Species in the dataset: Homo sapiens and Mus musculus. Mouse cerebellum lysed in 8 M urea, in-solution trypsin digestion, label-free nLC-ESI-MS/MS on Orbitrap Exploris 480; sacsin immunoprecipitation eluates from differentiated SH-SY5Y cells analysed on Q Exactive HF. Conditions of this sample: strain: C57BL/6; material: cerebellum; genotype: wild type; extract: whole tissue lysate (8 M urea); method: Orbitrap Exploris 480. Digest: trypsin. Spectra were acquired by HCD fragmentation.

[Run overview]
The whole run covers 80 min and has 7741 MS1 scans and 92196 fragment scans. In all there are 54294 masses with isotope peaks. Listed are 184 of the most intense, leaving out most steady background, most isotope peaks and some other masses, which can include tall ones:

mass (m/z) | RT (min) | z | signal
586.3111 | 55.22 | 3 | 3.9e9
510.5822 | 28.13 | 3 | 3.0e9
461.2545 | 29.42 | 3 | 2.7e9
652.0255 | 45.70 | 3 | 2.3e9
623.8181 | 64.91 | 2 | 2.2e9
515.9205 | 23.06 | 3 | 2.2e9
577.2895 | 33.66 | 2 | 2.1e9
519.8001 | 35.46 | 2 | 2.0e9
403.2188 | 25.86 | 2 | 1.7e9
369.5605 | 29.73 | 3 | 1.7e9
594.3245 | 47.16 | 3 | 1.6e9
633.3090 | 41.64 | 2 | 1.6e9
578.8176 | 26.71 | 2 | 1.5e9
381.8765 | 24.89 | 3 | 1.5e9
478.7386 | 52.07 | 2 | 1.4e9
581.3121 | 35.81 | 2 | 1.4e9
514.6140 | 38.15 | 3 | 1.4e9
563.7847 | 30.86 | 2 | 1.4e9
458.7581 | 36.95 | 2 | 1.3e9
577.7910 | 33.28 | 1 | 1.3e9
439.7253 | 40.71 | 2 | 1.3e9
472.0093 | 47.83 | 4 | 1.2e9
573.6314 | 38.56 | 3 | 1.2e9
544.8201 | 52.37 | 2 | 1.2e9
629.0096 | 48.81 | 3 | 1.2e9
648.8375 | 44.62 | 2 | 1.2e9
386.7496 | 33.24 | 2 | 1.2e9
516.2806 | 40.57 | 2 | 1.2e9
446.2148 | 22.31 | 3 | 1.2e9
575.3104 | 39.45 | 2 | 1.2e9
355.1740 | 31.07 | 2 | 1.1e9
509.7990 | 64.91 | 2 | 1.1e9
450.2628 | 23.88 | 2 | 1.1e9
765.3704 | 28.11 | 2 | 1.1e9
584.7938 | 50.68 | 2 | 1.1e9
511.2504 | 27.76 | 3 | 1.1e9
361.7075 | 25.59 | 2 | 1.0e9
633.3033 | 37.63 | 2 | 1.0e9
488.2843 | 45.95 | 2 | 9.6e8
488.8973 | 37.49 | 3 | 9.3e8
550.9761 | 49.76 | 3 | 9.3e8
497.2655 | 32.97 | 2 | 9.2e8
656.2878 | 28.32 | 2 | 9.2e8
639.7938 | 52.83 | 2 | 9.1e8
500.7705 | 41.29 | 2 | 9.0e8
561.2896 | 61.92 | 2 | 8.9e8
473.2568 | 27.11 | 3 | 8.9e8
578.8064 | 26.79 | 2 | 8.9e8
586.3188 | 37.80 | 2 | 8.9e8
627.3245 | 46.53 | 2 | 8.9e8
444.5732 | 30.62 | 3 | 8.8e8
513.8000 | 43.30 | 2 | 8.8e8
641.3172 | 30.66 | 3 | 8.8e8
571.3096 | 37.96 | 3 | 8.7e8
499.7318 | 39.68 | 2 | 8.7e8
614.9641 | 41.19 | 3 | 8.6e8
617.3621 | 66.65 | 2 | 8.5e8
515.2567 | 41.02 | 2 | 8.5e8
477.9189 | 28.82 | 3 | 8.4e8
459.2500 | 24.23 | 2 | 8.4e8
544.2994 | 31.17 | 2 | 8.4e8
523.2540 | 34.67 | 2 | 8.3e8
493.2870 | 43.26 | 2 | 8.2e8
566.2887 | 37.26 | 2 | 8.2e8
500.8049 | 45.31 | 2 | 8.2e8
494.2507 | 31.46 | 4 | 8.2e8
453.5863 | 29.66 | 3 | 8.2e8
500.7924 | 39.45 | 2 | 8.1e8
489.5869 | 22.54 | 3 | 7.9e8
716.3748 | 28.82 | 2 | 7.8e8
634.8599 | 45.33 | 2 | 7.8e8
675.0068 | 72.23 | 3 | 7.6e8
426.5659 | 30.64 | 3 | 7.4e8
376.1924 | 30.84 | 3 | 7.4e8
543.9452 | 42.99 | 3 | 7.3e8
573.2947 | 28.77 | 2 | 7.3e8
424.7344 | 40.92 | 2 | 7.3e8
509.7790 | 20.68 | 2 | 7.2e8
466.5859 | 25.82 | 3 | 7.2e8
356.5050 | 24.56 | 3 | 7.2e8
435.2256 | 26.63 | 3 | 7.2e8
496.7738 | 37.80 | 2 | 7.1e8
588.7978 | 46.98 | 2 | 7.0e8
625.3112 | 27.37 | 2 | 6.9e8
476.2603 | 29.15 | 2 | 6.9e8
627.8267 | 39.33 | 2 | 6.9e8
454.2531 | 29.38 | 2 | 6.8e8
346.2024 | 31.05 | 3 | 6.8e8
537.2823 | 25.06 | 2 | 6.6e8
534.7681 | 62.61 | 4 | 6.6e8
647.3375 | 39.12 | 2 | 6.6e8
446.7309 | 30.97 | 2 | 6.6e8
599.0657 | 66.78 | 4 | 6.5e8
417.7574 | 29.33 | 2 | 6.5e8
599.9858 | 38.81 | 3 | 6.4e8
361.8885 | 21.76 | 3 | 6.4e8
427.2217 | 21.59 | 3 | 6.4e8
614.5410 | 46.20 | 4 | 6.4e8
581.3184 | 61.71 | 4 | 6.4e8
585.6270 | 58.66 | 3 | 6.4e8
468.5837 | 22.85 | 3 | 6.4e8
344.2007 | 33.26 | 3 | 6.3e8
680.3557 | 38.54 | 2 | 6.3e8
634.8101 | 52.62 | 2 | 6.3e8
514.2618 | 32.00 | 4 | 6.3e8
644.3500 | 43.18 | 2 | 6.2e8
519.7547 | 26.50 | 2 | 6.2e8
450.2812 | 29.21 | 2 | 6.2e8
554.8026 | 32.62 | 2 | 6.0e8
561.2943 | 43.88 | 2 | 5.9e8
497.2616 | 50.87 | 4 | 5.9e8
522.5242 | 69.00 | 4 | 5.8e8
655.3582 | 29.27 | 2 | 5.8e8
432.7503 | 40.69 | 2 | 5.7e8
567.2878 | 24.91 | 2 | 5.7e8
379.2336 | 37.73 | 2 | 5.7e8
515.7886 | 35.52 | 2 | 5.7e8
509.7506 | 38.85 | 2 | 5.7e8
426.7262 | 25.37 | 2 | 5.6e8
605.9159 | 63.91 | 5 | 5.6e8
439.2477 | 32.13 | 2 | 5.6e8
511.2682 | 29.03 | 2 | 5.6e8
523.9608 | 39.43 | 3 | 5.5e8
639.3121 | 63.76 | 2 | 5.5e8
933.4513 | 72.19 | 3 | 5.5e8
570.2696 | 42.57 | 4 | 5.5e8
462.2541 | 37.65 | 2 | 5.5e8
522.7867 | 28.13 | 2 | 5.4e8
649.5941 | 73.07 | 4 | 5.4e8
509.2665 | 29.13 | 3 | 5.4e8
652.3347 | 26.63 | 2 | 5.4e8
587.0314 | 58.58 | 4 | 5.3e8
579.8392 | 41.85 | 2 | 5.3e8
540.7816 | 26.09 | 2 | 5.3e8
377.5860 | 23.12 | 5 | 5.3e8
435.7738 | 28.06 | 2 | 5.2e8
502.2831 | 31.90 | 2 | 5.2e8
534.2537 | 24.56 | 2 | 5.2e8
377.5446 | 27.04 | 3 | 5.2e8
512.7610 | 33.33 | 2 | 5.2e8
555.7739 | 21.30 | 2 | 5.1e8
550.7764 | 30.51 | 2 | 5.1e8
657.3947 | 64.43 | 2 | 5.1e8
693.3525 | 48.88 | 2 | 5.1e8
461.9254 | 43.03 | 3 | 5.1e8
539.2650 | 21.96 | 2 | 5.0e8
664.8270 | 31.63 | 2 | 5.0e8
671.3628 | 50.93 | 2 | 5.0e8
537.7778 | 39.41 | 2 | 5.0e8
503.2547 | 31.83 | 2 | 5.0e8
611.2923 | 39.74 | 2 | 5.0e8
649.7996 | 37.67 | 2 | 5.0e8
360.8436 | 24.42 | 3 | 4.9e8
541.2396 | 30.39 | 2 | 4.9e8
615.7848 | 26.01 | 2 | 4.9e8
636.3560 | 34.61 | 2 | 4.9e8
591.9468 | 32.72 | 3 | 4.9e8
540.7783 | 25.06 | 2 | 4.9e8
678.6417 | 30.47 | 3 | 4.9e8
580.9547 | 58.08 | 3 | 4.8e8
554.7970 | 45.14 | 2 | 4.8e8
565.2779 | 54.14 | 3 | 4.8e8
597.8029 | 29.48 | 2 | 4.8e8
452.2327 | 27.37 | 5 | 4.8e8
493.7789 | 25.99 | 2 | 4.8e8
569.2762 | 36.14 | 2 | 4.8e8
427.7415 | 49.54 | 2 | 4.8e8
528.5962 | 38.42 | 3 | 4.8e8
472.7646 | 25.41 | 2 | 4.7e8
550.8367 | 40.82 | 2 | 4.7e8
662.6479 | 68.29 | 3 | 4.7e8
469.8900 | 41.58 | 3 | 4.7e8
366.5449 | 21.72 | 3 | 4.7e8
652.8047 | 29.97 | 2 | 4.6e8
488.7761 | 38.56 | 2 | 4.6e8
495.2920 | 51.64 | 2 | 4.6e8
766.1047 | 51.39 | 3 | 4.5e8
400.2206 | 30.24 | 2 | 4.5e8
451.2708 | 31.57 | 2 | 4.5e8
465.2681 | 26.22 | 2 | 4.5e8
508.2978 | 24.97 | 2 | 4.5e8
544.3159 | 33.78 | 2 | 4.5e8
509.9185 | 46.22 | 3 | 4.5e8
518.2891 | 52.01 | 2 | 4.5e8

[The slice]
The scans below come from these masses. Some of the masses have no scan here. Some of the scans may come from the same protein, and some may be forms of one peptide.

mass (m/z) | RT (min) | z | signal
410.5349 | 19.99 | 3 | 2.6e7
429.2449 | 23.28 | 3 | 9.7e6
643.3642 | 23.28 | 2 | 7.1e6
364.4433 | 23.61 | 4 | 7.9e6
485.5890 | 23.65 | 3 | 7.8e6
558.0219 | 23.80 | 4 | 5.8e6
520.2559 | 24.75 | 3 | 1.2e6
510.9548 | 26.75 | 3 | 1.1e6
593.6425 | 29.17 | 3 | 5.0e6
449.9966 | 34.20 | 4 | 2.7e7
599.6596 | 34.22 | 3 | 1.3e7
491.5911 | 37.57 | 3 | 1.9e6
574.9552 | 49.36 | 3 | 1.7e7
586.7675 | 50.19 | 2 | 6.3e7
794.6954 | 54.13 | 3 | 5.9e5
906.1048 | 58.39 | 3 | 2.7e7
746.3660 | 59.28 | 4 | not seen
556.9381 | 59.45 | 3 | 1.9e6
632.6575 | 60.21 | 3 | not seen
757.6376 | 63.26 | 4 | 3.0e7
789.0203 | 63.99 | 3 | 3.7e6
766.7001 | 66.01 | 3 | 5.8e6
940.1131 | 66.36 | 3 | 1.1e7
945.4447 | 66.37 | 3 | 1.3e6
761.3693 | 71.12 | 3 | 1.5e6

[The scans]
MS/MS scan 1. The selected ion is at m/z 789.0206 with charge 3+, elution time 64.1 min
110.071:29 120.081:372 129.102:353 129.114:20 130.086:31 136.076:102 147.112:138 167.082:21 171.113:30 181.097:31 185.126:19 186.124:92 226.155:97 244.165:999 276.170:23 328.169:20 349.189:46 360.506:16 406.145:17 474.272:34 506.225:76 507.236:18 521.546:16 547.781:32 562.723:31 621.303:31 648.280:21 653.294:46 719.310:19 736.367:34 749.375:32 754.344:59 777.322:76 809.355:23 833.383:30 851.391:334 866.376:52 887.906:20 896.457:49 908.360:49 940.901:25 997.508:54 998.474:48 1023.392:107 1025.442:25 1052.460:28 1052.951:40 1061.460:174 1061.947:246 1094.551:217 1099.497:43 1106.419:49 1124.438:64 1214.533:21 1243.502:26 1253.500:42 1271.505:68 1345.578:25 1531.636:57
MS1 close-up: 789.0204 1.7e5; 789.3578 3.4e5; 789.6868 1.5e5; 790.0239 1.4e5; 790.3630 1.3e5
Best candidate: (pyro)-QMYGKGEMDTFPTFKFDDPK
How sure: very strong
Protein: ATP synthase peripheral stalk subunit F6, mitochondrial (Atp5pf, P97450)
Annotated peaks: 120.08 = F immonium, 129.10 = y1-H2O, 130.09 = y1-NH3, 136.08 = Y immonium, 147.11 = y1, 186.12 = int GK, 226.16 = y2-H2O, 244.17 = y2, 276.17 = int FK, 349.19 = int YGK, 406.15 = b3, 474.27 = int PTFK, 506.23 = int KFDD, 547.78 = y9++, 562.72 = b10++, 621.30 = y10++, 648.28 = b6, 736.37 = int PTFKFD, 749.38 = y6, 777.32 = b7, 887.91 = y15++, 896.46 = y7, 908.36 = b8, 997.51 = y8, 1023.39 = b9, 1052.46 = b18-H2O++, 1052.95 = b18-NH3++, 1061.46 = b18++, 1094.55 = y9, 1106.42 = b10-H2O, 1124.44 = b10, 1253.50 = b11-H2O, 1271.51 = b11

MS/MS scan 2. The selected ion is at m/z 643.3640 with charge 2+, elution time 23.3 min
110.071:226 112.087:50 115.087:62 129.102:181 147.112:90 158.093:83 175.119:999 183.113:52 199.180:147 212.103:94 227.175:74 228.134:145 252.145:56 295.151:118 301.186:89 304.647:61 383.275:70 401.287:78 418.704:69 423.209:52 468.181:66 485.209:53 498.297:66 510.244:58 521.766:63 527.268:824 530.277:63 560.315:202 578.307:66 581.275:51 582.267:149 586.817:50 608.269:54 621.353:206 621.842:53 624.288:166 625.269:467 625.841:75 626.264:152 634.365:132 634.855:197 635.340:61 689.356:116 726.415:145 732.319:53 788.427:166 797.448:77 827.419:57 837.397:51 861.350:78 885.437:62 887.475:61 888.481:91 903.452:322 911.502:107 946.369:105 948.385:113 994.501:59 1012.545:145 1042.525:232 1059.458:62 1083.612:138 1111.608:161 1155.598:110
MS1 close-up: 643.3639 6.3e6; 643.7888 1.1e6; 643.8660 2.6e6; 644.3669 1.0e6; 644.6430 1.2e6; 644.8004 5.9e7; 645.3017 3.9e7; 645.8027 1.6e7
Best candidate: ILRDVEANTVR
How sure: very strong
Protein: Rap guanine nucleotide exchange factor 4 (Rapgef4, Q9EQZ6)
Annotated peaks: 112.09 = R-NH3 immonium, 158.09 = y1-NH3, 175.12 = y1, 199.18 = a2, 227.18 = b2, 383.28 = b3, 498.30 = b4, 521.77 = y9-NH3++, 530.28 = y9++, 560.32 = y5, 578.31 = y10-NH3++, 586.82 = y10++, 634.37 = p-H2O++, 634.86 = p-NH3++, 689.36 = y6, 726.42 = b6, 788.43 = y7, 797.45 = b7, 885.44 = y8-H2O, 903.45 = y8, 911.50 = b8, 1012.55 = b9, 1042.53 = y9-NH3, 1083.61 = a10, 1111.61 = b10, 1155.60 = y10-NH3

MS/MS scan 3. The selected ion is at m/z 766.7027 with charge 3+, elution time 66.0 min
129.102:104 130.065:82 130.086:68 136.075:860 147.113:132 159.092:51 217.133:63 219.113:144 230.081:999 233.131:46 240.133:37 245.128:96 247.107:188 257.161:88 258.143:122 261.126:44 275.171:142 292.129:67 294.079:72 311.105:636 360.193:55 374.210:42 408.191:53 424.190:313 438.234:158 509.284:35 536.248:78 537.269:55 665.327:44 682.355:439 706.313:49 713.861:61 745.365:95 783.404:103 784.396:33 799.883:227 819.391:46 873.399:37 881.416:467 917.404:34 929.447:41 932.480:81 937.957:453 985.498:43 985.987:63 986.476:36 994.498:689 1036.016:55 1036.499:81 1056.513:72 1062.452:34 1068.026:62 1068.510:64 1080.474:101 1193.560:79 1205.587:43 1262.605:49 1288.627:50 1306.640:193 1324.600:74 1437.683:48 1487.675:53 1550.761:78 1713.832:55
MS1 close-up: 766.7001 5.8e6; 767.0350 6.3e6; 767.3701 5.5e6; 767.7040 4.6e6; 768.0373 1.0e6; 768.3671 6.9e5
Best candidate: YM(ox)LLYGDRVDSWTPFYQK
How sure: very strong
Protein: Contactin-associated protein 1 (Cntnap1, O54991)
Annotated peaks: 129.10 = y1-H2O, 130.09 = y1-NH3, 136.08 = Y immonium, 147.11 = y1, 159.09 = W immonium, 217.13 = int PF-CO, 233.13 = int M(ox)L-CO, 245.13 = int PF, 247.11 = b2-CH4SO, 257.16 = y2-H2O, 258.14 = y2-NH3, 261.13 = int M(ox)L, 275.17 = y2, 292.13 = int YQ, 311.11 = b2, 360.19 = b3-CH4SO, 374.21 = int M(ox)LL, 408.19 = int PFY, 424.19 = b3, 438.23 = y3, 536.25 = int PFYQ, 537.27 = b4, 665.33 = y5-NH3, 682.36 = y5, 713.86 = y11++, 745.37 = p-CH4SO+++, 783.40 = y6, 799.88 = y13++, 881.42 = y14++, 929.45 = y15-NH3++, 937.96 = y15++, 985.50 = y16-H2O++, 985.99 = y16-NH3++, 994.50 = y16++, 1036.02 = y17-CH4SO++, 1056.51 = y8, 1068.03 = y17++

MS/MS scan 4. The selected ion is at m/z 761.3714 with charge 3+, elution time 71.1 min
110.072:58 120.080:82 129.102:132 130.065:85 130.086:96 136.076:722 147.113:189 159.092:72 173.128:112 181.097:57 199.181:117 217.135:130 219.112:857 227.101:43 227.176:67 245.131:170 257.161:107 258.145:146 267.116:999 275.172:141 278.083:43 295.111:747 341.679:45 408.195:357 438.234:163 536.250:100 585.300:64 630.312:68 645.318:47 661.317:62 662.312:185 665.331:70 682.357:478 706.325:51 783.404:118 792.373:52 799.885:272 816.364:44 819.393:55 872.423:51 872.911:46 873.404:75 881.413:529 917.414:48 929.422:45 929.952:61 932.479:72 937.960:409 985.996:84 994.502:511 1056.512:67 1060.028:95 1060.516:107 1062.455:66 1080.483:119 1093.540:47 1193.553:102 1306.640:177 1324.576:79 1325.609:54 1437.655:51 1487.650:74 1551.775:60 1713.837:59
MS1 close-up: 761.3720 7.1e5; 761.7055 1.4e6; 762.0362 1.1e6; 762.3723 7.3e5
Relative to scan 3, this peptide measures about 15.99 Da lighter. Recurring here: scan 3's y3, y5, y6, y8, y13++, y14++, y15++ and y16++. Moved by the same mass, divided by the ion's charge: scan 3's b2 to 295.11, b3 to 408.20, y17++ to 1060.03.
Best candidate: YMLLYGDRVDSWTPFYQK
How sure: very strong
Protein: Contactin-associated protein 1 (Cntnap1, O54991)
Annotated peaks: 120.08 = F immonium, 129.10 = y1-H2O, 130.09 = y1-NH3, 136.08 = Y immonium, 147.11 = y1, 159.09 = W immonium, 199.18 = int LL-CO, 217.14 = int ML-CO, 227.18 = int LL, 245.13 = int ML, 257.16 = y2-H2O, 258.15 = y2-NH3, 267.12 = a2, 275.17 = y2, 295.11 = b2, 341.68 = y5++, 408.20 = b3, 438.23 = y3, 536.25 = int PFYQ, 585.30 = y4, 665.33 = y5-NH3, 682.36 = y5, 783.40 = y6, 792.37 = b13-NH3++, 799.89 = y13++, 872.91 = y14-NH3++, 881.41 = y14++, 937.96 = y15++, 986.00 = y16-NH3++, 994.50 = y16++, 1056.51 = y8, 1060.03 = y17++, 1093.54 = b9-H2O

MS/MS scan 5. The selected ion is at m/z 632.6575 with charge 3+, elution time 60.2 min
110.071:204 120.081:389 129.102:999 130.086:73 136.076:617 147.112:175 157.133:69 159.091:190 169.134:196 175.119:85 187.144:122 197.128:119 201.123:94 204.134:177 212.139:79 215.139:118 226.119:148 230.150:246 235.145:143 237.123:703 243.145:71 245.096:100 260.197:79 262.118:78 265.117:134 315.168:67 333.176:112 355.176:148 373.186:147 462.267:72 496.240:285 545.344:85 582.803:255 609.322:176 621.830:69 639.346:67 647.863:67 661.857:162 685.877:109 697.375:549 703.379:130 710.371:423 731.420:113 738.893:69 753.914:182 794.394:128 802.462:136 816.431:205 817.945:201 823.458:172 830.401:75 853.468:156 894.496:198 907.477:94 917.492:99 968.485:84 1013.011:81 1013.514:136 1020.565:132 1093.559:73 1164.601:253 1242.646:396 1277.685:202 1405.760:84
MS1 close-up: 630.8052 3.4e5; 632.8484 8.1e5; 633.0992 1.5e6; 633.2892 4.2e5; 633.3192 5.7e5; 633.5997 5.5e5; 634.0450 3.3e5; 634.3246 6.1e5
Best candidate: TYFNKPDIDAWELRK
How sure: very strong
Protein: Cytochrome c oxidase subunit 5A, mitochondrial (Cox5a, P12787)
Annotated peaks: 120.08 = F immonium, 129.10 = y1-H2O, 130.09 = y1-NH3, 136.08 = Y immonium, 147.11 = y1, 159.09 = W immonium, 237.12 = a2, 265.12 = b2, 545.34 = y4, 621.83 = y10++, 685.88 = y11++, 731.42 = y5, 802.46 = y6, 816.43 = y13++, 917.49 = y7, 1242.65 = y10

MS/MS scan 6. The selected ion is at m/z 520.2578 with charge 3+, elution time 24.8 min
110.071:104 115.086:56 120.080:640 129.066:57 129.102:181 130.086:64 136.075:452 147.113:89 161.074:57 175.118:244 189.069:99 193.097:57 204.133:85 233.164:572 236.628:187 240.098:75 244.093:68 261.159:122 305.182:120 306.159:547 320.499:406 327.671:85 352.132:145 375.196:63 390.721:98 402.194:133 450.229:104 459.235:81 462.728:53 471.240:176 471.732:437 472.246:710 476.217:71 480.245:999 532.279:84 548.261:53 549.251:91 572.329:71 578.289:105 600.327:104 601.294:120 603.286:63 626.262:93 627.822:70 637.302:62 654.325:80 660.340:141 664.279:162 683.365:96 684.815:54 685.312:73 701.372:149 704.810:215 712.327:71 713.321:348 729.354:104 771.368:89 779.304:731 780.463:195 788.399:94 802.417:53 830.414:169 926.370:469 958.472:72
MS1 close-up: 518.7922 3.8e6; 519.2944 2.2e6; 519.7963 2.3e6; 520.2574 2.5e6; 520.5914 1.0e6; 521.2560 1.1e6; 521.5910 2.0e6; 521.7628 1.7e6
Best candidate: WRGSLTEQEPAER
How sure: very strong
Protein: Protein phosphatase 1 regulatory subunit 12B (Ppp1r12b, Q8BG95)
Annotated peaks: 175.12 = y1, 236.63 = y4++, 375.20 = y3, 472.25 = y4, 572.33 = a5, 600.33 = b5, 601.29 = y5, 683.37 = b6-H2O, 701.37 = b6, 712.33 = y6-NH3, 729.35 = y6, 802.42 = a7, 830.41 = b7, 958.47 = b8

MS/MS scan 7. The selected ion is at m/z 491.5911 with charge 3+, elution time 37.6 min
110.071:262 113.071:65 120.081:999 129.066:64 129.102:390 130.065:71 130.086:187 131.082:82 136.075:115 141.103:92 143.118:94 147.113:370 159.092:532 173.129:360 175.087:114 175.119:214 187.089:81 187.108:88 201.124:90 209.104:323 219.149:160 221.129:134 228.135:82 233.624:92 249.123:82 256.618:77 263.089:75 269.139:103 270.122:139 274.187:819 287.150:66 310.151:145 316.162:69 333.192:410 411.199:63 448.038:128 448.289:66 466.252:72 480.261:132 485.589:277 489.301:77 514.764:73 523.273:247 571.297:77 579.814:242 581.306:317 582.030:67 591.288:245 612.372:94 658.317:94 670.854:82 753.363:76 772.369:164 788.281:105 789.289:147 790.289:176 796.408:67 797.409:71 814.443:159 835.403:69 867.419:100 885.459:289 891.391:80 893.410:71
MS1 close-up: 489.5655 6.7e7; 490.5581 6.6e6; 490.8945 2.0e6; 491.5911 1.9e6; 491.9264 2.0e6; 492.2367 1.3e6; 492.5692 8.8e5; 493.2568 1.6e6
Best candidate: QWLNSGRIEDVR
How sure: strong
Protein: Protein phosphatase 1 regulatory subunit 12B (Ppp1r12b, Q8BG95)
Annotated peaks: 159.09 = W immonium, 175.12 = y1, 274.19 = y2, 287.15 = a2, 411.20 = b3-NH3, 466.25 = y8++, 485.59 = p-H2O+++, 514.76 = y9-NH3++, 523.27 = y9++, 571.30 = y10-NH3++, 579.81 = y10++, 591.29 = b10-H2O++

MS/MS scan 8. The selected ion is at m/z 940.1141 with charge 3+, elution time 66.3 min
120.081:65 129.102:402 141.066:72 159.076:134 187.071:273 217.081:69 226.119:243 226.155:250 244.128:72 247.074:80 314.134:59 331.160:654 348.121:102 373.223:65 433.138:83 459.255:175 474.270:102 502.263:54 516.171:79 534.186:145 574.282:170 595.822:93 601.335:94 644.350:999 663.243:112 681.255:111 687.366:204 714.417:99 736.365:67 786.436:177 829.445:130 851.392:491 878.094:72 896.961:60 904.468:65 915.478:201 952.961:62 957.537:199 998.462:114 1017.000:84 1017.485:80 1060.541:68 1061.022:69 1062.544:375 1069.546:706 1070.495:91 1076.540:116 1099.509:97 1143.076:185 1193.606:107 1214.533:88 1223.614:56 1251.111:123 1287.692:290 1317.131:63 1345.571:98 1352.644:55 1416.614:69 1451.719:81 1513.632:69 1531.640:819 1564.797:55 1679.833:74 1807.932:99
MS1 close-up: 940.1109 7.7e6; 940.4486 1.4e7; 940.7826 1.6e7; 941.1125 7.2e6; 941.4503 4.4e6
Best candidate: GEMDTFPTFKFDDPKFEVIDKPQS
How sure: very strong
Protein: ATP synthase peripheral stalk subunit F6, mitochondrial (Atp5pf, P97450)
Annotated peaks: 120.08 = F immonium, 159.08 = a2, 187.07 = b2, 217.08 = y2-NH3, 226.12 = int PQ, 226.16 = int PK, 244.13 = int DK, 247.07 = int MD, 314.13 = y3-NH3, 331.16 = y3, 348.12 = int MDT, 373.22 = int PKF, 433.14 = b4, 459.26 = y4, 474.27 = int PTFK, 502.26 = int PKFE, 516.17 = b5-H2O, 534.19 = b5, 574.28 = y5, 595.82 = y10++, 601.34 = int PKFEV, 644.35 = y11++, 663.24 = b6-H2O, 681.26 = b6, 687.37 = y6, 714.42 = int PKFEVI, 736.37 = int PTFKFD, 786.44 = y7, 878.09 = y22+++, 896.96 = y15++, 915.48 = y8, 1060.54 = y18-H2O++, 1061.02 = y18-NH3++, 1062.54 = y9, 1069.55 = y18++, 1143.08 = y19++, 1193.61 = y20++, 1251.11 = y21++, 1287.69 = y11, 1416.61 = b12, 1513.63 = b13-H2O, 1531.64 = b13

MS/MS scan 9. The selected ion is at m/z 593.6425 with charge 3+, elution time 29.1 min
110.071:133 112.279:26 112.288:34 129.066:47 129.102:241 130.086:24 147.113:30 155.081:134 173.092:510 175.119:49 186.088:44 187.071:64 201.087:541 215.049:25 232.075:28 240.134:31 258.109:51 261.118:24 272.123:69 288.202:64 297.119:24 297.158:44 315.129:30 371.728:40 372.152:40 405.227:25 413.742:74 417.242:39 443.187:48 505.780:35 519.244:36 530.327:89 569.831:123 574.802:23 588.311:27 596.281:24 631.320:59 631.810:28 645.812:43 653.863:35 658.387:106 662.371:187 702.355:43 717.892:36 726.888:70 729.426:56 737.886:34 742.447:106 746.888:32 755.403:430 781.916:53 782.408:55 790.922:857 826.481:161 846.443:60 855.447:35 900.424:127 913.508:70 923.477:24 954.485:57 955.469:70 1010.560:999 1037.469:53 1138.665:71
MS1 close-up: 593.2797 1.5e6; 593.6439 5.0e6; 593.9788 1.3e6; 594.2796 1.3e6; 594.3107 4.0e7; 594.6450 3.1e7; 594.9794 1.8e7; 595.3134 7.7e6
Best candidate: RTFPEPGDHPGVLATGK
How sure: strong
Protein: Uridine-cytidine kinase 1 (Uck1, P52623)
Annotated peaks: 110.07 = H immonium, 129.10 = y1-H2O, 130.09 = y1-NH3, 147.11 = y1, 371.73 = y8++, 405.23 = b3, 519.24 = b9++, 574.80 = y12++, 596.28 = b11++, 631.32 = b5, 645.81 = b12++, 702.36 = b13++, 737.89 = b14++, 742.45 = y8, 900.42 = b8, 1037.47 = b9
Likely interfering peptide: AEAGEGQKPSPAQLELR, charge 3, m/z 594.31; its peaks: 175.12 = y1, 201.09 = b2, 272.12 = b3, 288.20 = y2, 530.33 = y4, 658.39 = y5, 729.43 = y6, 826.48 = y7, 913.51 = y8, 1010.56 = y9, 1138.67 = y10

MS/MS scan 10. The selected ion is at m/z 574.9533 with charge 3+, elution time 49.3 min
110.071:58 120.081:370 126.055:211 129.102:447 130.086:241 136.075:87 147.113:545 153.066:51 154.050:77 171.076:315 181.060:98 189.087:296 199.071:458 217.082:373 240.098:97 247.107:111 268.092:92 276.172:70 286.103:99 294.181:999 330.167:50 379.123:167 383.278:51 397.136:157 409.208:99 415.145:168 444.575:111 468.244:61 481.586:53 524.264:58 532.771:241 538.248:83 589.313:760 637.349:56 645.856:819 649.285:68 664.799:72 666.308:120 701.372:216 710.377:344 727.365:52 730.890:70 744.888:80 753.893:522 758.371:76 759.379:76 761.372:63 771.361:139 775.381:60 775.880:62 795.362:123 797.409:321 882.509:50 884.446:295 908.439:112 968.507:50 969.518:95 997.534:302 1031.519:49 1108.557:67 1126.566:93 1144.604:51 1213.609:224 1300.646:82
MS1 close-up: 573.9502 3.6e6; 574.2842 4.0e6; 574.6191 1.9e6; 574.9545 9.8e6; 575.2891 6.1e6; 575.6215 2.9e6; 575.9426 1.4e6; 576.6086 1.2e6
Best candidate: ESSELLRIEQEDFK
How sure: very strong
Protein: Rap guanine nucleotide exchange factor 4 (Rapgef4, Q9EQZ6)
Annotated peaks: 120.08 = F immonium, 129.10 = y1-H2O, 130.09 = y1-NH3, 147.11 = y1, 189.09 = a2, 199.07 = b2-H2O, 217.08 = b2, 276.17 = y2-H2O, 286.10 = b3-H2O, 294.18 = y2, 330.17 = int SEL, 383.28 = int LLR, 409.21 = y3, 415.15 = b4-H2O, 524.26 = y8-NH3++, 532.77 = y8++, 538.25 = y4, 589.31 = y9++, 637.35 = y10-NH3++, 645.86 = y10++, 649.29 = y5-NH3, 666.31 = y5, 701.37 = y11-H2O++, 710.38 = y11++, 744.89 = y12-H2O++, 753.89 = y12++, 797.41 = y13++, 908.44 = y7

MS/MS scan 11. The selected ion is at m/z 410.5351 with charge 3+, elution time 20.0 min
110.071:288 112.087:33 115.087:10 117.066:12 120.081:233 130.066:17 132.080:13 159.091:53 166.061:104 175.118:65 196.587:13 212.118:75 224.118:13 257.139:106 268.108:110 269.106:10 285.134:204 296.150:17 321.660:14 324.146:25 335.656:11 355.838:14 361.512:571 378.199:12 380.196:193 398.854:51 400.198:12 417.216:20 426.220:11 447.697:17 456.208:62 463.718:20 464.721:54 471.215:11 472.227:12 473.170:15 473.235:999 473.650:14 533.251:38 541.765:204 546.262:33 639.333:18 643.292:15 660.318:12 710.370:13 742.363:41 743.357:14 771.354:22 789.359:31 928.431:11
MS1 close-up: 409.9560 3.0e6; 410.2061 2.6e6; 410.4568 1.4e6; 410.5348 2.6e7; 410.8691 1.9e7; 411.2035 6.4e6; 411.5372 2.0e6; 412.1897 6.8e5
Best candidate: FHWGRENQR
How sure: very strong
Protein: Carbonic anhydrase-related protein (Ca8, P28651)
Annotated peaks: 110.07 = H immonium, 112.09 = R-NH3 immonium, 120.08 = F immonium, 159.09 = W immonium, 175.12 = y1, 257.14 = a2, 285.13 = b2, 296.15 = int HW-CO, 324.15 = int HW, 361.51 = y8+++, 380.20 = y6++, 417.22 = y3, 464.72 = y7-NH3++, 471.22 = b3, 473.24 = y7++, 533.25 = y8-NH3++, 541.77 = y8++, 546.26 = y4, 742.36 = y6-NH3, 928.43 = y7-NH3

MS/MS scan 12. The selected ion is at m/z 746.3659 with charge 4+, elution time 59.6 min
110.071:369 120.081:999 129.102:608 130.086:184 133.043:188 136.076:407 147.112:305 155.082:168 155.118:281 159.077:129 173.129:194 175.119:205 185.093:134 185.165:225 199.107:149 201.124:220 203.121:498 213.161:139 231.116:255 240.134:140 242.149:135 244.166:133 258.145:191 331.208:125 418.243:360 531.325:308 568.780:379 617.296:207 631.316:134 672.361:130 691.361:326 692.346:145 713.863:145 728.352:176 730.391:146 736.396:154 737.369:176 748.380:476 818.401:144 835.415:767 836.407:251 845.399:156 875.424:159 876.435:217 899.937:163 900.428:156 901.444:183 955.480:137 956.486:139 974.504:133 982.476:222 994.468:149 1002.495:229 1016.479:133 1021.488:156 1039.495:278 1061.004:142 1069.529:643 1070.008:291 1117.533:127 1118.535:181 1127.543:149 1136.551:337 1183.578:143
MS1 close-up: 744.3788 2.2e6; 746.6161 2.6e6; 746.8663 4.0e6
Best candidate: VMETGVIDPEIQRYNTPGFSGC(cam)LSGVR
How sure: very strong
Protein: Contactin-associated protein 1 (Cntnap1, O54991)
Annotated peaks: 120.08 = F immonium, 133.04 = C(cam) immonium, 136.08 = Y immonium, 155.08 = int PG, 159.08 = int TG, 173.13 = int LS-CO, 175.12 = y1, 185.17 = int VI-CO, 199.11 = int TP, 201.12 = int LS, 203.12 = a2, 213.16 = int VI, 231.12 = b2, 240.13 = int TGV-H2O, 242.15 = int IQ, 258.15 = int TGV, 331.21 = y3, 418.24 = y4, 531.33 = y5, 568.78 = y11++, 617.30 = b6, 691.36 = y6, 730.39 = b7, 748.38 = y7, 835.42 = y8, 845.40 = b8, 899.94 = y16++, 956.49 = y17++, 982.48 = y9, 1021.49 = y10-H2O, 1039.50 = y10, 1061.00 = y19-NH3++, 1069.53 = y19++, 1118.54 = y11-H2O, 1136.55 = y11, 1183.58 = y21++

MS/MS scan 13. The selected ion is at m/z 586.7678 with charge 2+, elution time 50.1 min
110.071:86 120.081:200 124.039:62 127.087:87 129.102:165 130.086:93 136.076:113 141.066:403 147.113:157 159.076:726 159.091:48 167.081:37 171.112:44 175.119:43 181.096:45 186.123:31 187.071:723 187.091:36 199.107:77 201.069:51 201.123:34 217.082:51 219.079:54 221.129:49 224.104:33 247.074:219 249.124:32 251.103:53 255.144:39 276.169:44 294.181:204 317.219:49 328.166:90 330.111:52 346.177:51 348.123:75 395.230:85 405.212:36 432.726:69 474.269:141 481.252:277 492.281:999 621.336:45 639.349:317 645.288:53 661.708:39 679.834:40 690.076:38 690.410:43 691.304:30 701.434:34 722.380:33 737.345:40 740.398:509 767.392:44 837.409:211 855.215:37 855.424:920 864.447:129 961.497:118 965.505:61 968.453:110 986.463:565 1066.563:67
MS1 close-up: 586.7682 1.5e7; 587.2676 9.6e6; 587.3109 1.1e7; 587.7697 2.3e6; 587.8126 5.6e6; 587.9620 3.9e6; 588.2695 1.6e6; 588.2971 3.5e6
Best candidate: GEMDTFPTFK
How sure: very strong
Protein: ATP synthase peripheral stalk subunit F6, mitochondrial (Atp5pf, P97450)
Annotated peaks: 120.08 = F immonium, 129.10 = y1-H2O, 130.09 = y1-NH3, 147.11 = y1, 159.08 = a2, 171.11 = int PT-CO, 181.10 = int PT-H2O, 187.07 = b2, 199.11 = int PT, 217.08 = int DT, 219.08 = int MD-CO, 221.13 = int TF-CO, 247.07 = int MD, 249.12 = int TF, 276.17 = y2-H2O, 294.18 = y2, 328.17 = int TFP-H2O, 330.11 = int MDT-H2O, 346.18 = int TFP, 348.12 = int MDT, 395.23 = y3, 474.27 = y4-H2O, 492.28 = y4, 621.34 = y5-H2O, 639.35 = y5, 722.38 = y6-H2O, 740.40 = y6, 837.41 = y7-H2O, 855.42 = y7, 968.45 = y8-H2O, 986.46 = y8

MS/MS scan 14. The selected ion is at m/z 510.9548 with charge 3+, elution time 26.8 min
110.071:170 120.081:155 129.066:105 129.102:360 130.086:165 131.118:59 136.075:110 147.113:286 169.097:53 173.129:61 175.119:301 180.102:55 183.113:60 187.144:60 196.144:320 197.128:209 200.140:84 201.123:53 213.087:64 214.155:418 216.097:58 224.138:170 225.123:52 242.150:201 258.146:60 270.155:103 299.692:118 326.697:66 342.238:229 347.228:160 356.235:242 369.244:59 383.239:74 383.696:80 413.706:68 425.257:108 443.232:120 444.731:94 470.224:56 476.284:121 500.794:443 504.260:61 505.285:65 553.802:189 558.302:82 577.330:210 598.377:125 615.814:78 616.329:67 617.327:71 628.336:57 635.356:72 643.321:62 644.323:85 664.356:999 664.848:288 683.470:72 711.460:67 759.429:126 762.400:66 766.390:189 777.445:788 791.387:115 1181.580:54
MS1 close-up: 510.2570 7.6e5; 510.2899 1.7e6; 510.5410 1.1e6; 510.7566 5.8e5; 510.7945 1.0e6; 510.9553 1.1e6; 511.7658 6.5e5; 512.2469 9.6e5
Best candidate: RRPELIPEDLHR
How sure: strong
Protein: Rho guanine nucleotide exchange factor 12 (Arhgef12, Q8R4H2)
Annotated peaks: 110.07 = H immonium, 175.12 = y1, 270.16 = b4++, 326.70 = b5++, 383.24 = b6++, 383.70 = y6++, 425.26 = y3, 505.29 = p-NH3+++, 553.80 = b9++, 635.36 = b5-NH3, 766.39 = y6

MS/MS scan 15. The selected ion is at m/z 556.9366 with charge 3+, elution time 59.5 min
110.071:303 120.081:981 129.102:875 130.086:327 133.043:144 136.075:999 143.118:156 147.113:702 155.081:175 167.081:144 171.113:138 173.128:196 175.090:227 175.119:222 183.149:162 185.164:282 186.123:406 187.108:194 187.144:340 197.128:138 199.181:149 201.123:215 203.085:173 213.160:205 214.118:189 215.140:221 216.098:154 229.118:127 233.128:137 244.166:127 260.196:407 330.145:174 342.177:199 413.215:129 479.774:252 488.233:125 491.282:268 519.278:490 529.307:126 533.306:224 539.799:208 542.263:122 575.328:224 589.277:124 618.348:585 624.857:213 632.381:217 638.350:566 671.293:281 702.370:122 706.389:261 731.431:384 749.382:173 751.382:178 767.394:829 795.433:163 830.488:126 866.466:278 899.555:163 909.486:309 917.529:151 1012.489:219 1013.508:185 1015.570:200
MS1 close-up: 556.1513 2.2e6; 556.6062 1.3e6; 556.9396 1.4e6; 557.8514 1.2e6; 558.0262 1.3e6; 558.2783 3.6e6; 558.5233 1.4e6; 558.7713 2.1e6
Best candidate: EMAC(cam)PYSVLVSGDIK
How sure: very strong
Protein: Protein FAM98B (Fam98b, Q80VD1)
Annotated peaks: 129.10 = y1-H2O, 130.09 = y1-NH3, 133.04 = C(cam) immonium, 136.08 = Y immonium, 147.11 = y1, 260.20 = y2, 519.28 = y5, 618.35 = y6, 731.43 = y7, 830.49 = y8, 917.53 = y9
Likely interfering peptide: NVQAEEMVEFSSGLK, charge 3, m/z 556.60; its peaks: 214.12 = b2, 342.18 = b3, 413.22 = b4, 491.28 = y5, 638.35 = y6, 767.39 = y7, 866.47 = y8

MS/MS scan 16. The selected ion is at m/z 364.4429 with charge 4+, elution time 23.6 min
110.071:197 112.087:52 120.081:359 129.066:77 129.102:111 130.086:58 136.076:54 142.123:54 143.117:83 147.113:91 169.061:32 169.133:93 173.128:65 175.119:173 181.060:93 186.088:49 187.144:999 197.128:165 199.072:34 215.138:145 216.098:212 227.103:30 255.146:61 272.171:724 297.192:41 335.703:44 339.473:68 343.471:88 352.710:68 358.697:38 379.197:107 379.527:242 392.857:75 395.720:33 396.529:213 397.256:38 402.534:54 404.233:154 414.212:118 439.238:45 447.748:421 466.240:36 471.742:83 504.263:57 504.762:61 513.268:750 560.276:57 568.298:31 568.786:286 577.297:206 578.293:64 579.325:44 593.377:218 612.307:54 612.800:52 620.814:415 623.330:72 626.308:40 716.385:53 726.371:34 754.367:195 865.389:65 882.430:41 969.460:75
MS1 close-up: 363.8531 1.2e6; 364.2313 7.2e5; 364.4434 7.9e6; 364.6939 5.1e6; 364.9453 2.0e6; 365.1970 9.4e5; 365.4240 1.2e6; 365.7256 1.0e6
Best candidate: TLSQMSHRLEPR
How sure: very strong
Protein: Rap guanine nucleotide exchange factor 4 (Rapgef4, Q9EQZ6)
Annotated peaks: 110.07 = H immonium, 112.09 = R-NH3 immonium, 175.12 = y1, 187.14 = a2, 197.13 = b2-H2O, 215.14 = b2, 216.10 = int SQ, 227.10 = int EP, 255.15 = y2-NH3, 272.17 = y2, 335.70 = y5++, 395.72 = y6-NH3++, 404.23 = y6++, 414.21 = y10+++, 439.24 = y7-NH3++, 447.75 = y7++, 504.26 = y8-H2O++, 504.76 = y8-H2O++ iso1, 513.27 = y8++, 568.30 = y9-H2O++, 568.79 = y9-NH3++, 577.30 = y9++, 612.31 = y10-NH3++, 620.81 = y10++

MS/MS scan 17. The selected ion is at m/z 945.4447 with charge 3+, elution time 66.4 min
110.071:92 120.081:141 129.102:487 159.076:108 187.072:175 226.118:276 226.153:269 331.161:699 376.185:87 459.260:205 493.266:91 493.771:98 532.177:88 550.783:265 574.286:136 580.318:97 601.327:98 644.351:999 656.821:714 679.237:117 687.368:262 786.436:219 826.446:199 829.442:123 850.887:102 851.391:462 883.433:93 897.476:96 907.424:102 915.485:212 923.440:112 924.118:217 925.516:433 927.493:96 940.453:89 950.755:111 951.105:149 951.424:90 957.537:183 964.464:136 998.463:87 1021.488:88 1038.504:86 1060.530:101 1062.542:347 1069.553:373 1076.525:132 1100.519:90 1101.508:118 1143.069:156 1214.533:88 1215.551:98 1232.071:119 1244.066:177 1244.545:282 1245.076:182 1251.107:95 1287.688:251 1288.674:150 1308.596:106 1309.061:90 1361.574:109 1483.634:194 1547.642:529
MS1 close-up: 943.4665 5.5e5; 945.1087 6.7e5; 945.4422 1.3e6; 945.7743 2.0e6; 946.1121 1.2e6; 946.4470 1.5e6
Compared with scan 8, this peptide measures about 15.99 Da heavier. Shared peaks include scan 8's y7, y8, y9, y11, y11++, y18++, y19++ and y21++. Moved by the same mass: scan 8's b13 to 1547.64.
Best candidate: GEM(ox)DTFPTFKFDDPKFEVIDKPQS
How sure: very strong
Protein: ATP synthase peripheral stalk subunit F6, mitochondrial (Atp5pf, P97450)
Annotated peaks: 120.08 = F immonium, 159.08 = a2, 187.07 = b2, 226.12 = int PQ, 226.15 = int PK, 331.16 = y3, 376.19 = int FEV, 459.26 = y4, 532.18 = b5-H2O, 574.29 = y5, 644.35 = y11++, 679.24 = b6-H2O, 687.37 = y6, 786.44 = y7, 897.48 = y8-H2O, 915.49 = y8, 924.12 = p-CH4SO+++, 951.42 = b16-H2O++, 1060.53 = y18-H2O++, 1062.54 = y9, 1069.55 = y18++, 1143.07 = y19++, 1244.07 = b21-NH3++, 1251.11 = y21++, 1287.69 = y11, 1483.63 = b13-CH4SO, 1547.64 = b13

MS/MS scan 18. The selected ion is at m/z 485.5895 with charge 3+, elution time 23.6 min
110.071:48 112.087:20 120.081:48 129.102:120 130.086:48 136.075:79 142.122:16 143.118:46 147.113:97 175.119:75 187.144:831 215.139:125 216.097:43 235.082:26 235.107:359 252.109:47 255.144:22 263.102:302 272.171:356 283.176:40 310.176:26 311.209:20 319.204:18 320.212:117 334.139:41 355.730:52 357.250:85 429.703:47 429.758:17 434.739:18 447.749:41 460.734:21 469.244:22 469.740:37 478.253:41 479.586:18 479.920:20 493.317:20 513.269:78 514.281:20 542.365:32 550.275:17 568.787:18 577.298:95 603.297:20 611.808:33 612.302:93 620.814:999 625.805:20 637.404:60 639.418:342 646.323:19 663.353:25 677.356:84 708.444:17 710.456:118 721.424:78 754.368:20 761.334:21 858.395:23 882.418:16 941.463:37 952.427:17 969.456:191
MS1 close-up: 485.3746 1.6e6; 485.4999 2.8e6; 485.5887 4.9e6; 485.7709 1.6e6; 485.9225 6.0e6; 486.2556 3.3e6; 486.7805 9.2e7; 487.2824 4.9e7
The same neutral mass as scan 16, at another charge and at about the same time. Recurring here: that scan's b2, y1, y2, y7++, y8++, y9++ and y10++.
Best candidate: TLSQMSHRLEPR
How sure: very strong
Protein: Rap guanine nucleotide exchange factor 4 (Rapgef4, Q9EQZ6)
Annotated peaks: 110.07 = H immonium, 112.09 = R-NH3 immonium, 175.12 = y1, 187.14 = a2, 215.14 = b2, 216.10 = int SQ, 255.14 = y2-NH3, 272.17 = y2, 447.75 = y7++, 479.59 = p-H2O+++, 479.92 = p-H2O+++ iso1, 513.27 = y8++, 568.79 = y9-NH3++, 577.30 = y9++, 611.81 = y10-H2O++, 612.30 = y10-NH3++, 620.81 = y10++, 677.36 = y11++, 941.46 = b8

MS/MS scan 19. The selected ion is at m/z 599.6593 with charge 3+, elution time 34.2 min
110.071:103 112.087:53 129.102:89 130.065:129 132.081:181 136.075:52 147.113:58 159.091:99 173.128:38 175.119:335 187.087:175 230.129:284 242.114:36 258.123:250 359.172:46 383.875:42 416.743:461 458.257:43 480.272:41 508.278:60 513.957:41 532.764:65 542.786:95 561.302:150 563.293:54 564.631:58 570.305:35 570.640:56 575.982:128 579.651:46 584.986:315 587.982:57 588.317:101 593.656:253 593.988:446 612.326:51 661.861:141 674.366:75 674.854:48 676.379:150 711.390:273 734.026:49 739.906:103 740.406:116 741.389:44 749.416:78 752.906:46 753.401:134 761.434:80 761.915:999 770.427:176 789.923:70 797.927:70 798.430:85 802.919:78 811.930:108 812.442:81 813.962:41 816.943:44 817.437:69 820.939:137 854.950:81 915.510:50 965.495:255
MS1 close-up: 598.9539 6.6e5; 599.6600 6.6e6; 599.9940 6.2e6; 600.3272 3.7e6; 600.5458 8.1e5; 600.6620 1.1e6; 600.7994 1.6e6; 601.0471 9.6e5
Best candidate: AWTVVRHDRLWTTR
How sure: very strong
Protein: Contactin-associated protein 1 (Cntnap1, O54991)
Annotated peaks: 110.07 = H immonium, 112.09 = R-NH3 immonium, 159.09 = W immonium, 175.12 = y1, 230.13 = a2, 258.12 = b2, 359.17 = b3, 416.74 = y6++, 480.27 = y11+++, 513.96 = y12+++, 542.79 = y8++, 561.30 = b9++, 563.29 = y4, 575.98 = y13+++, 593.66 = p-H2O+++, 593.99 = p-NH3+++, 612.33 = y9-NH3++, 661.86 = y10-NH3++, 676.38 = y5, 711.39 = y11-NH3++, 761.92 = y12-NH3++, 770.43 = y12++, 802.92 = b13-H2O++, 811.93 = b13++, 854.95 = y13-NH3++, 965.50 = b8

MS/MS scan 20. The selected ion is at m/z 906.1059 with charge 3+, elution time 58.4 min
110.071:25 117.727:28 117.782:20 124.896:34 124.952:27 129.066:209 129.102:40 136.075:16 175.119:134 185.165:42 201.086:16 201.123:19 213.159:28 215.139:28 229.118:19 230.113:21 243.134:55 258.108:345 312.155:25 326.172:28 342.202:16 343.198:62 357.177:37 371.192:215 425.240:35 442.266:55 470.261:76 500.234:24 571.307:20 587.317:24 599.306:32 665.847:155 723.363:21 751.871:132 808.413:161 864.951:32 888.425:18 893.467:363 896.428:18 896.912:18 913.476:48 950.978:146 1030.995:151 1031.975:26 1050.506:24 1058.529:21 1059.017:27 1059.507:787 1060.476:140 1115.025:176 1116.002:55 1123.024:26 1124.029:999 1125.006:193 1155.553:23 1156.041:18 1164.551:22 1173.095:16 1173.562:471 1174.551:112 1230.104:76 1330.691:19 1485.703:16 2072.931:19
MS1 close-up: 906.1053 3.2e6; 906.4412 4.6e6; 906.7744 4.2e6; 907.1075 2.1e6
Best candidate: GAELVEGC(cam)DGILGDNFRPTQPLSDR
How sure: very strong
Protein: Carbonic anhydrase-related protein (Ca8, P28651)
Annotated peaks: 129.07 = b2, 175.12 = y1, 185.17 = int LV-CO, 201.09 = int AE, 201.12 = int LS, 213.16 = int LV, 215.14 = int EL-CO, 229.12 = int VE, 230.11 = a3, 243.13 = int EL, 258.11 = b3, 342.20 = int ELV, 343.20 = a4, 371.19 = b4, 442.27 = a5, 470.26 = b5, 571.31 = a6, 587.32 = y5, 599.31 = b6, 665.85 = y11++, 723.36 = y12++, 751.87 = y13++, 808.41 = y14++, 864.95 = y15++, 893.47 = y16++, 913.48 = y8, 950.98 = y17++, 1031.00 = y18++, 1050.51 = y19-H2O++, 1059.51 = y19++, 1115.03 = y20-H2O++, 1124.03 = y20++, 1164.55 = y21-H2O++, 1173.56 = y21++, 1230.10 = y22++, 1330.69 = y11, 1485.70 = y13-NH3

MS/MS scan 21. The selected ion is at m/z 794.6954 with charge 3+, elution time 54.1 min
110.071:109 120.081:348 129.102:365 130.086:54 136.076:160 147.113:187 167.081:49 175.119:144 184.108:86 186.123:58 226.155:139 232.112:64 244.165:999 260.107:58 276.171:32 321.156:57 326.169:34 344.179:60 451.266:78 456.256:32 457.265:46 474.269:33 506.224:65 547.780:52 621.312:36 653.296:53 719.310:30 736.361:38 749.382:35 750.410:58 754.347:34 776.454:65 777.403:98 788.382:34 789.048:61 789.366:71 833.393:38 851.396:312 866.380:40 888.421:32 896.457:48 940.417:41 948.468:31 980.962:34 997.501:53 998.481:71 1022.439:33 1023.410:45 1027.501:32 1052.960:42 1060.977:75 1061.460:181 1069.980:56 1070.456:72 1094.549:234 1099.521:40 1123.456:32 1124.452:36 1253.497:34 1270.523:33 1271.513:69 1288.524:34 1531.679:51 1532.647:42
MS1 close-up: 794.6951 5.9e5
Compared with scan 1, the neutral mass is about 17.02 Da heavier. Recurring here: scan 1's y1, y2, y6, y7, y8, y9, y9++ and y10++. Moved by the same mass: that scan's b11 to 1288.52.
Best candidate: QMYGKGEMDTFPTFKFDDPK
How sure: strong
Protein: ATP synthase peripheral stalk subunit F6, mitochondrial (Atp5pf, P97450)
Annotated peaks: 120.08 = F immonium, 129.10 = y1-H2O, 130.09 = y1-NH3, 136.08 = Y immonium, 147.11 = y1, 186.12 = int GK, 226.16 = y2-H2O, 232.11 = a2, 244.17 = y2, 260.11 = b2, 276.17 = int FK, 474.27 = int PTFK, 506.22 = int KFDD, 547.78 = y9++, 621.31 = y10++, 736.36 = int PTFKFD, 749.38 = y6, 896.46 = y7, 997.50 = y8, 1061.46 = b18-NH3++, 1094.55 = y9, 1123.46 = b10-H2O, 1124.45 = b10-H2O iso1, 1270.52 = b11-H2O, 1271.51 = b11-NH3, 1288.52 = b11

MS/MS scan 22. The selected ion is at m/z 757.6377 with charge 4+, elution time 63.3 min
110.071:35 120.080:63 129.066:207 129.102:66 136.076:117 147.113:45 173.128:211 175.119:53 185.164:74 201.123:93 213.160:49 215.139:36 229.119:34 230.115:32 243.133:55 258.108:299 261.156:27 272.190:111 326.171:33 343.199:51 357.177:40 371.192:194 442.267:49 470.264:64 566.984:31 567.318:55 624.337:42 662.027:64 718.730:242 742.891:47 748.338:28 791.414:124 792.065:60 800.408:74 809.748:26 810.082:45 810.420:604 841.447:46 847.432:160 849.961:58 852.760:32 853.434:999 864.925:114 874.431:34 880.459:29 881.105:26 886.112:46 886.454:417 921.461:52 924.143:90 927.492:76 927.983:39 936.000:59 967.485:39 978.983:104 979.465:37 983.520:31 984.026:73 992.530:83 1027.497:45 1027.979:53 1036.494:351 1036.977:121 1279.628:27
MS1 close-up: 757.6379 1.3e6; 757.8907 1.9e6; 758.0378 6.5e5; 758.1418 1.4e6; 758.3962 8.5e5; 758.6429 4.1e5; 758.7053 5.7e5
Compared with scan 20, this peptide measures about 311.23 Da heavier. Recurring here: that scan's b2, b3, b4, b5 and y1. Shifted by that mass, divided by the ion's charge: scan 20's y20++ to 1279.63 (y23++ here).
Best candidate: GAELVEGCDGILGDNFRPTQPLSDRVIR
How sure: very strong
Protein: Carbonic anhydrase-related protein (Ca8, P28651)
Annotated peaks: 120.08 = F immonium, 129.07 = b2, 173.13 = int LS-CO, 175.12 = y1, 185.16 = int LV-CO, 201.12 = int LS, 213.16 = int LV, 215.14 = int EL-CO, 229.12 = int VE, 230.12 = a3, 243.13 = int EL, 258.11 = b3, 272.19 = y4++, 343.20 = a4, 371.19 = b4, 442.27 = a5, 470.26 = b5, 566.98 = y14+++, 567.32 = y14+++ iso1, 624.34 = y16+++, 662.03 = y17+++, 718.73 = y19+++, 791.41 = y21+++, 810.42 = y22+++, 841.45 = y14-NH3++, 849.96 = y14++, 853.43 = y23+++, 881.11 = b25+++, 886.45 = y24+++, 924.14 = y25+++, 927.49 = y16-NH3++, 936.00 = y16++, 983.52 = y17-H2O++, 984.03 = y17-NH3++, 992.53 = y17++, 1027.98 = b20-H2O++, 1036.98 = b20++, 1279.63 = y23++

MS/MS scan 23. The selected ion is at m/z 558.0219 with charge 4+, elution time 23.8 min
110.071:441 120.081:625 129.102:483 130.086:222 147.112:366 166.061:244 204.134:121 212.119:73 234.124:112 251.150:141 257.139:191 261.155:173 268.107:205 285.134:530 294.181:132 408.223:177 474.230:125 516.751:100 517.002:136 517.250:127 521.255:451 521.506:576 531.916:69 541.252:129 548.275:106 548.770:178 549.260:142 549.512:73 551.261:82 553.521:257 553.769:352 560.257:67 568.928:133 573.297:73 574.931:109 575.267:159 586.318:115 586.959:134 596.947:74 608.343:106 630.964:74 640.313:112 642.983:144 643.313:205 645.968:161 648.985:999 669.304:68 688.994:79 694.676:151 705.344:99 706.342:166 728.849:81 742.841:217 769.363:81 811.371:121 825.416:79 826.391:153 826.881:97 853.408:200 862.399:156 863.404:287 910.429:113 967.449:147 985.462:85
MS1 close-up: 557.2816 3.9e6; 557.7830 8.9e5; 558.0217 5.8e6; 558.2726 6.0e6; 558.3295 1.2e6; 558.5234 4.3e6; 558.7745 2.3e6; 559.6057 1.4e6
Best candidate: FHWGRENQRGSEHTVNFK
How sure: very strong
Protein: Carbonic anhydrase-related protein (Ca8, P28651)
Annotated peaks: 110.07 = H immonium, 120.08 = F immonium, 129.10 = y1-H2O, 130.09 = y1-NH3, 147.11 = y1, 257.14 = a2, 285.13 = b2, 294.18 = y2, 408.22 = y3, 521.26 = y17++++, 521.51 = y17++++ iso1, 541.25 = b13+++, 553.52 = p-H2O++++, 553.77 = p-NH3++++, 574.93 = b14+++, 575.27 = b14+++ iso1, 586.96 = y15+++, 608.34 = y5, 643.31 = y11-NH3++, 645.97 = b16+++, 648.99 = y16+++, 694.68 = y17+++, 742.84 = b12++, 811.37 = b13++

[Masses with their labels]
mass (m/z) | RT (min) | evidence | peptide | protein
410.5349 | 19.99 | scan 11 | FHWGRENQR | Ca8
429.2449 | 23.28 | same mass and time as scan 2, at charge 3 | ILRDVEANTVR | Rapgef4
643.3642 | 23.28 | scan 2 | ILRDVEANTVR | Rapgef4
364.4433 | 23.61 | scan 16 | TLSQMSHRLEPR | Rapgef4
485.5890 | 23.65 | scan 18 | TLSQMSHRLEPR | Rapgef4
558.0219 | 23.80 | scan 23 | FHWGRENQRGSEHTVNFK | Ca8
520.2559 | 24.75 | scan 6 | WRGSLTEQEPAER | Ppp1r12b
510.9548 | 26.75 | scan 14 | RRPELIPEDLHR | Arhgef12
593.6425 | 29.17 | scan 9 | RTFPEPGDHPGVLATGK | Uck1
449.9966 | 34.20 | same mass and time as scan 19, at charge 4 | AWTVVRHDRLWTTR | Cntnap1
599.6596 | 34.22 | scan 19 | AWTVVRHDRLWTTR | Cntnap1
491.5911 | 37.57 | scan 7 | QWLNSGRIEDVR | Ppp1r12b
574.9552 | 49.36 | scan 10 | ESSELLRIEQEDFK | Rapgef4
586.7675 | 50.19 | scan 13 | GEMDTFPTFK | Atp5pf
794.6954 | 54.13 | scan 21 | QMYGKGEMDTFPTFKFDDPK | Atp5pf
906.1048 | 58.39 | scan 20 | GAELVEGC(cam)DGILGDNFRPTQPLSDR | Ca8
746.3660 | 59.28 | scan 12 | VMETGVIDPEIQRYNTPGFSGC(cam)LSGVR | Cntnap1
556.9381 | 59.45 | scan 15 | EMAC(cam)PYSVLVSGDIK | Fam98b
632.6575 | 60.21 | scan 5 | TYFNKPDIDAWELRK | Cox5a
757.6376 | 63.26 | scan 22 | GAELVEGCDGILGDNFRPTQPLSDRVIR | Ca8
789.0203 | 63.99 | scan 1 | (pyro)-QMYGKGEMDTFPTFKFDDPK | Atp5pf
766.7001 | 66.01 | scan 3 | YM(ox)LLYGDRVDSWTPFYQK | Cntnap1
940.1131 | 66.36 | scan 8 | GEMDTFPTFKFDDPKFEVIDKPQS | Atp5pf
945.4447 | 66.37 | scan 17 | GEM(ox)DTFPTFKFDDPKFEVIDKPQS | Atp5pf
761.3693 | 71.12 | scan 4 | YMLLYGDRVDSWTPFYQK | Cntnap1

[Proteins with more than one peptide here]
- Scans 1, 8, 13, 17 and 21: 3 peptides of ATP synthase peripheral stalk subunit F6, mitochondrial (Atp5pf, P97450). These scans cover residues 80-108 of its 108 residues.
- Scans 2, 10, 16 and 18: 3 peptides of Rap guanine nucleotide exchange factor 4 (Rapgef4, Q9EQZ6). These scans cover residues 131-144, 456-466 and 998-1009 of its 1011 residues.
- Scans 3, 4, 12 and 19: 3 peptides of Contactin-associated protein 1 (Cntnap1, O54991). These scans cover residues 101-118, 623-636 and 1189-1215 of its 1385 residues.
- Scans 6 and 7: 2 peptides of Protein phosphatase 1 regulatory subunit 12B (Ppp1r12b, Q8BG95). These scans cover residues 26-38 and 201-212 of its 976 residues.
- Scans 11, 20, 22 and 23: 4 peptides of Carbonic anhydrase-related protein (Ca8, P28651). These scans cover residues 118-135 and 260-287 of its 291 residues.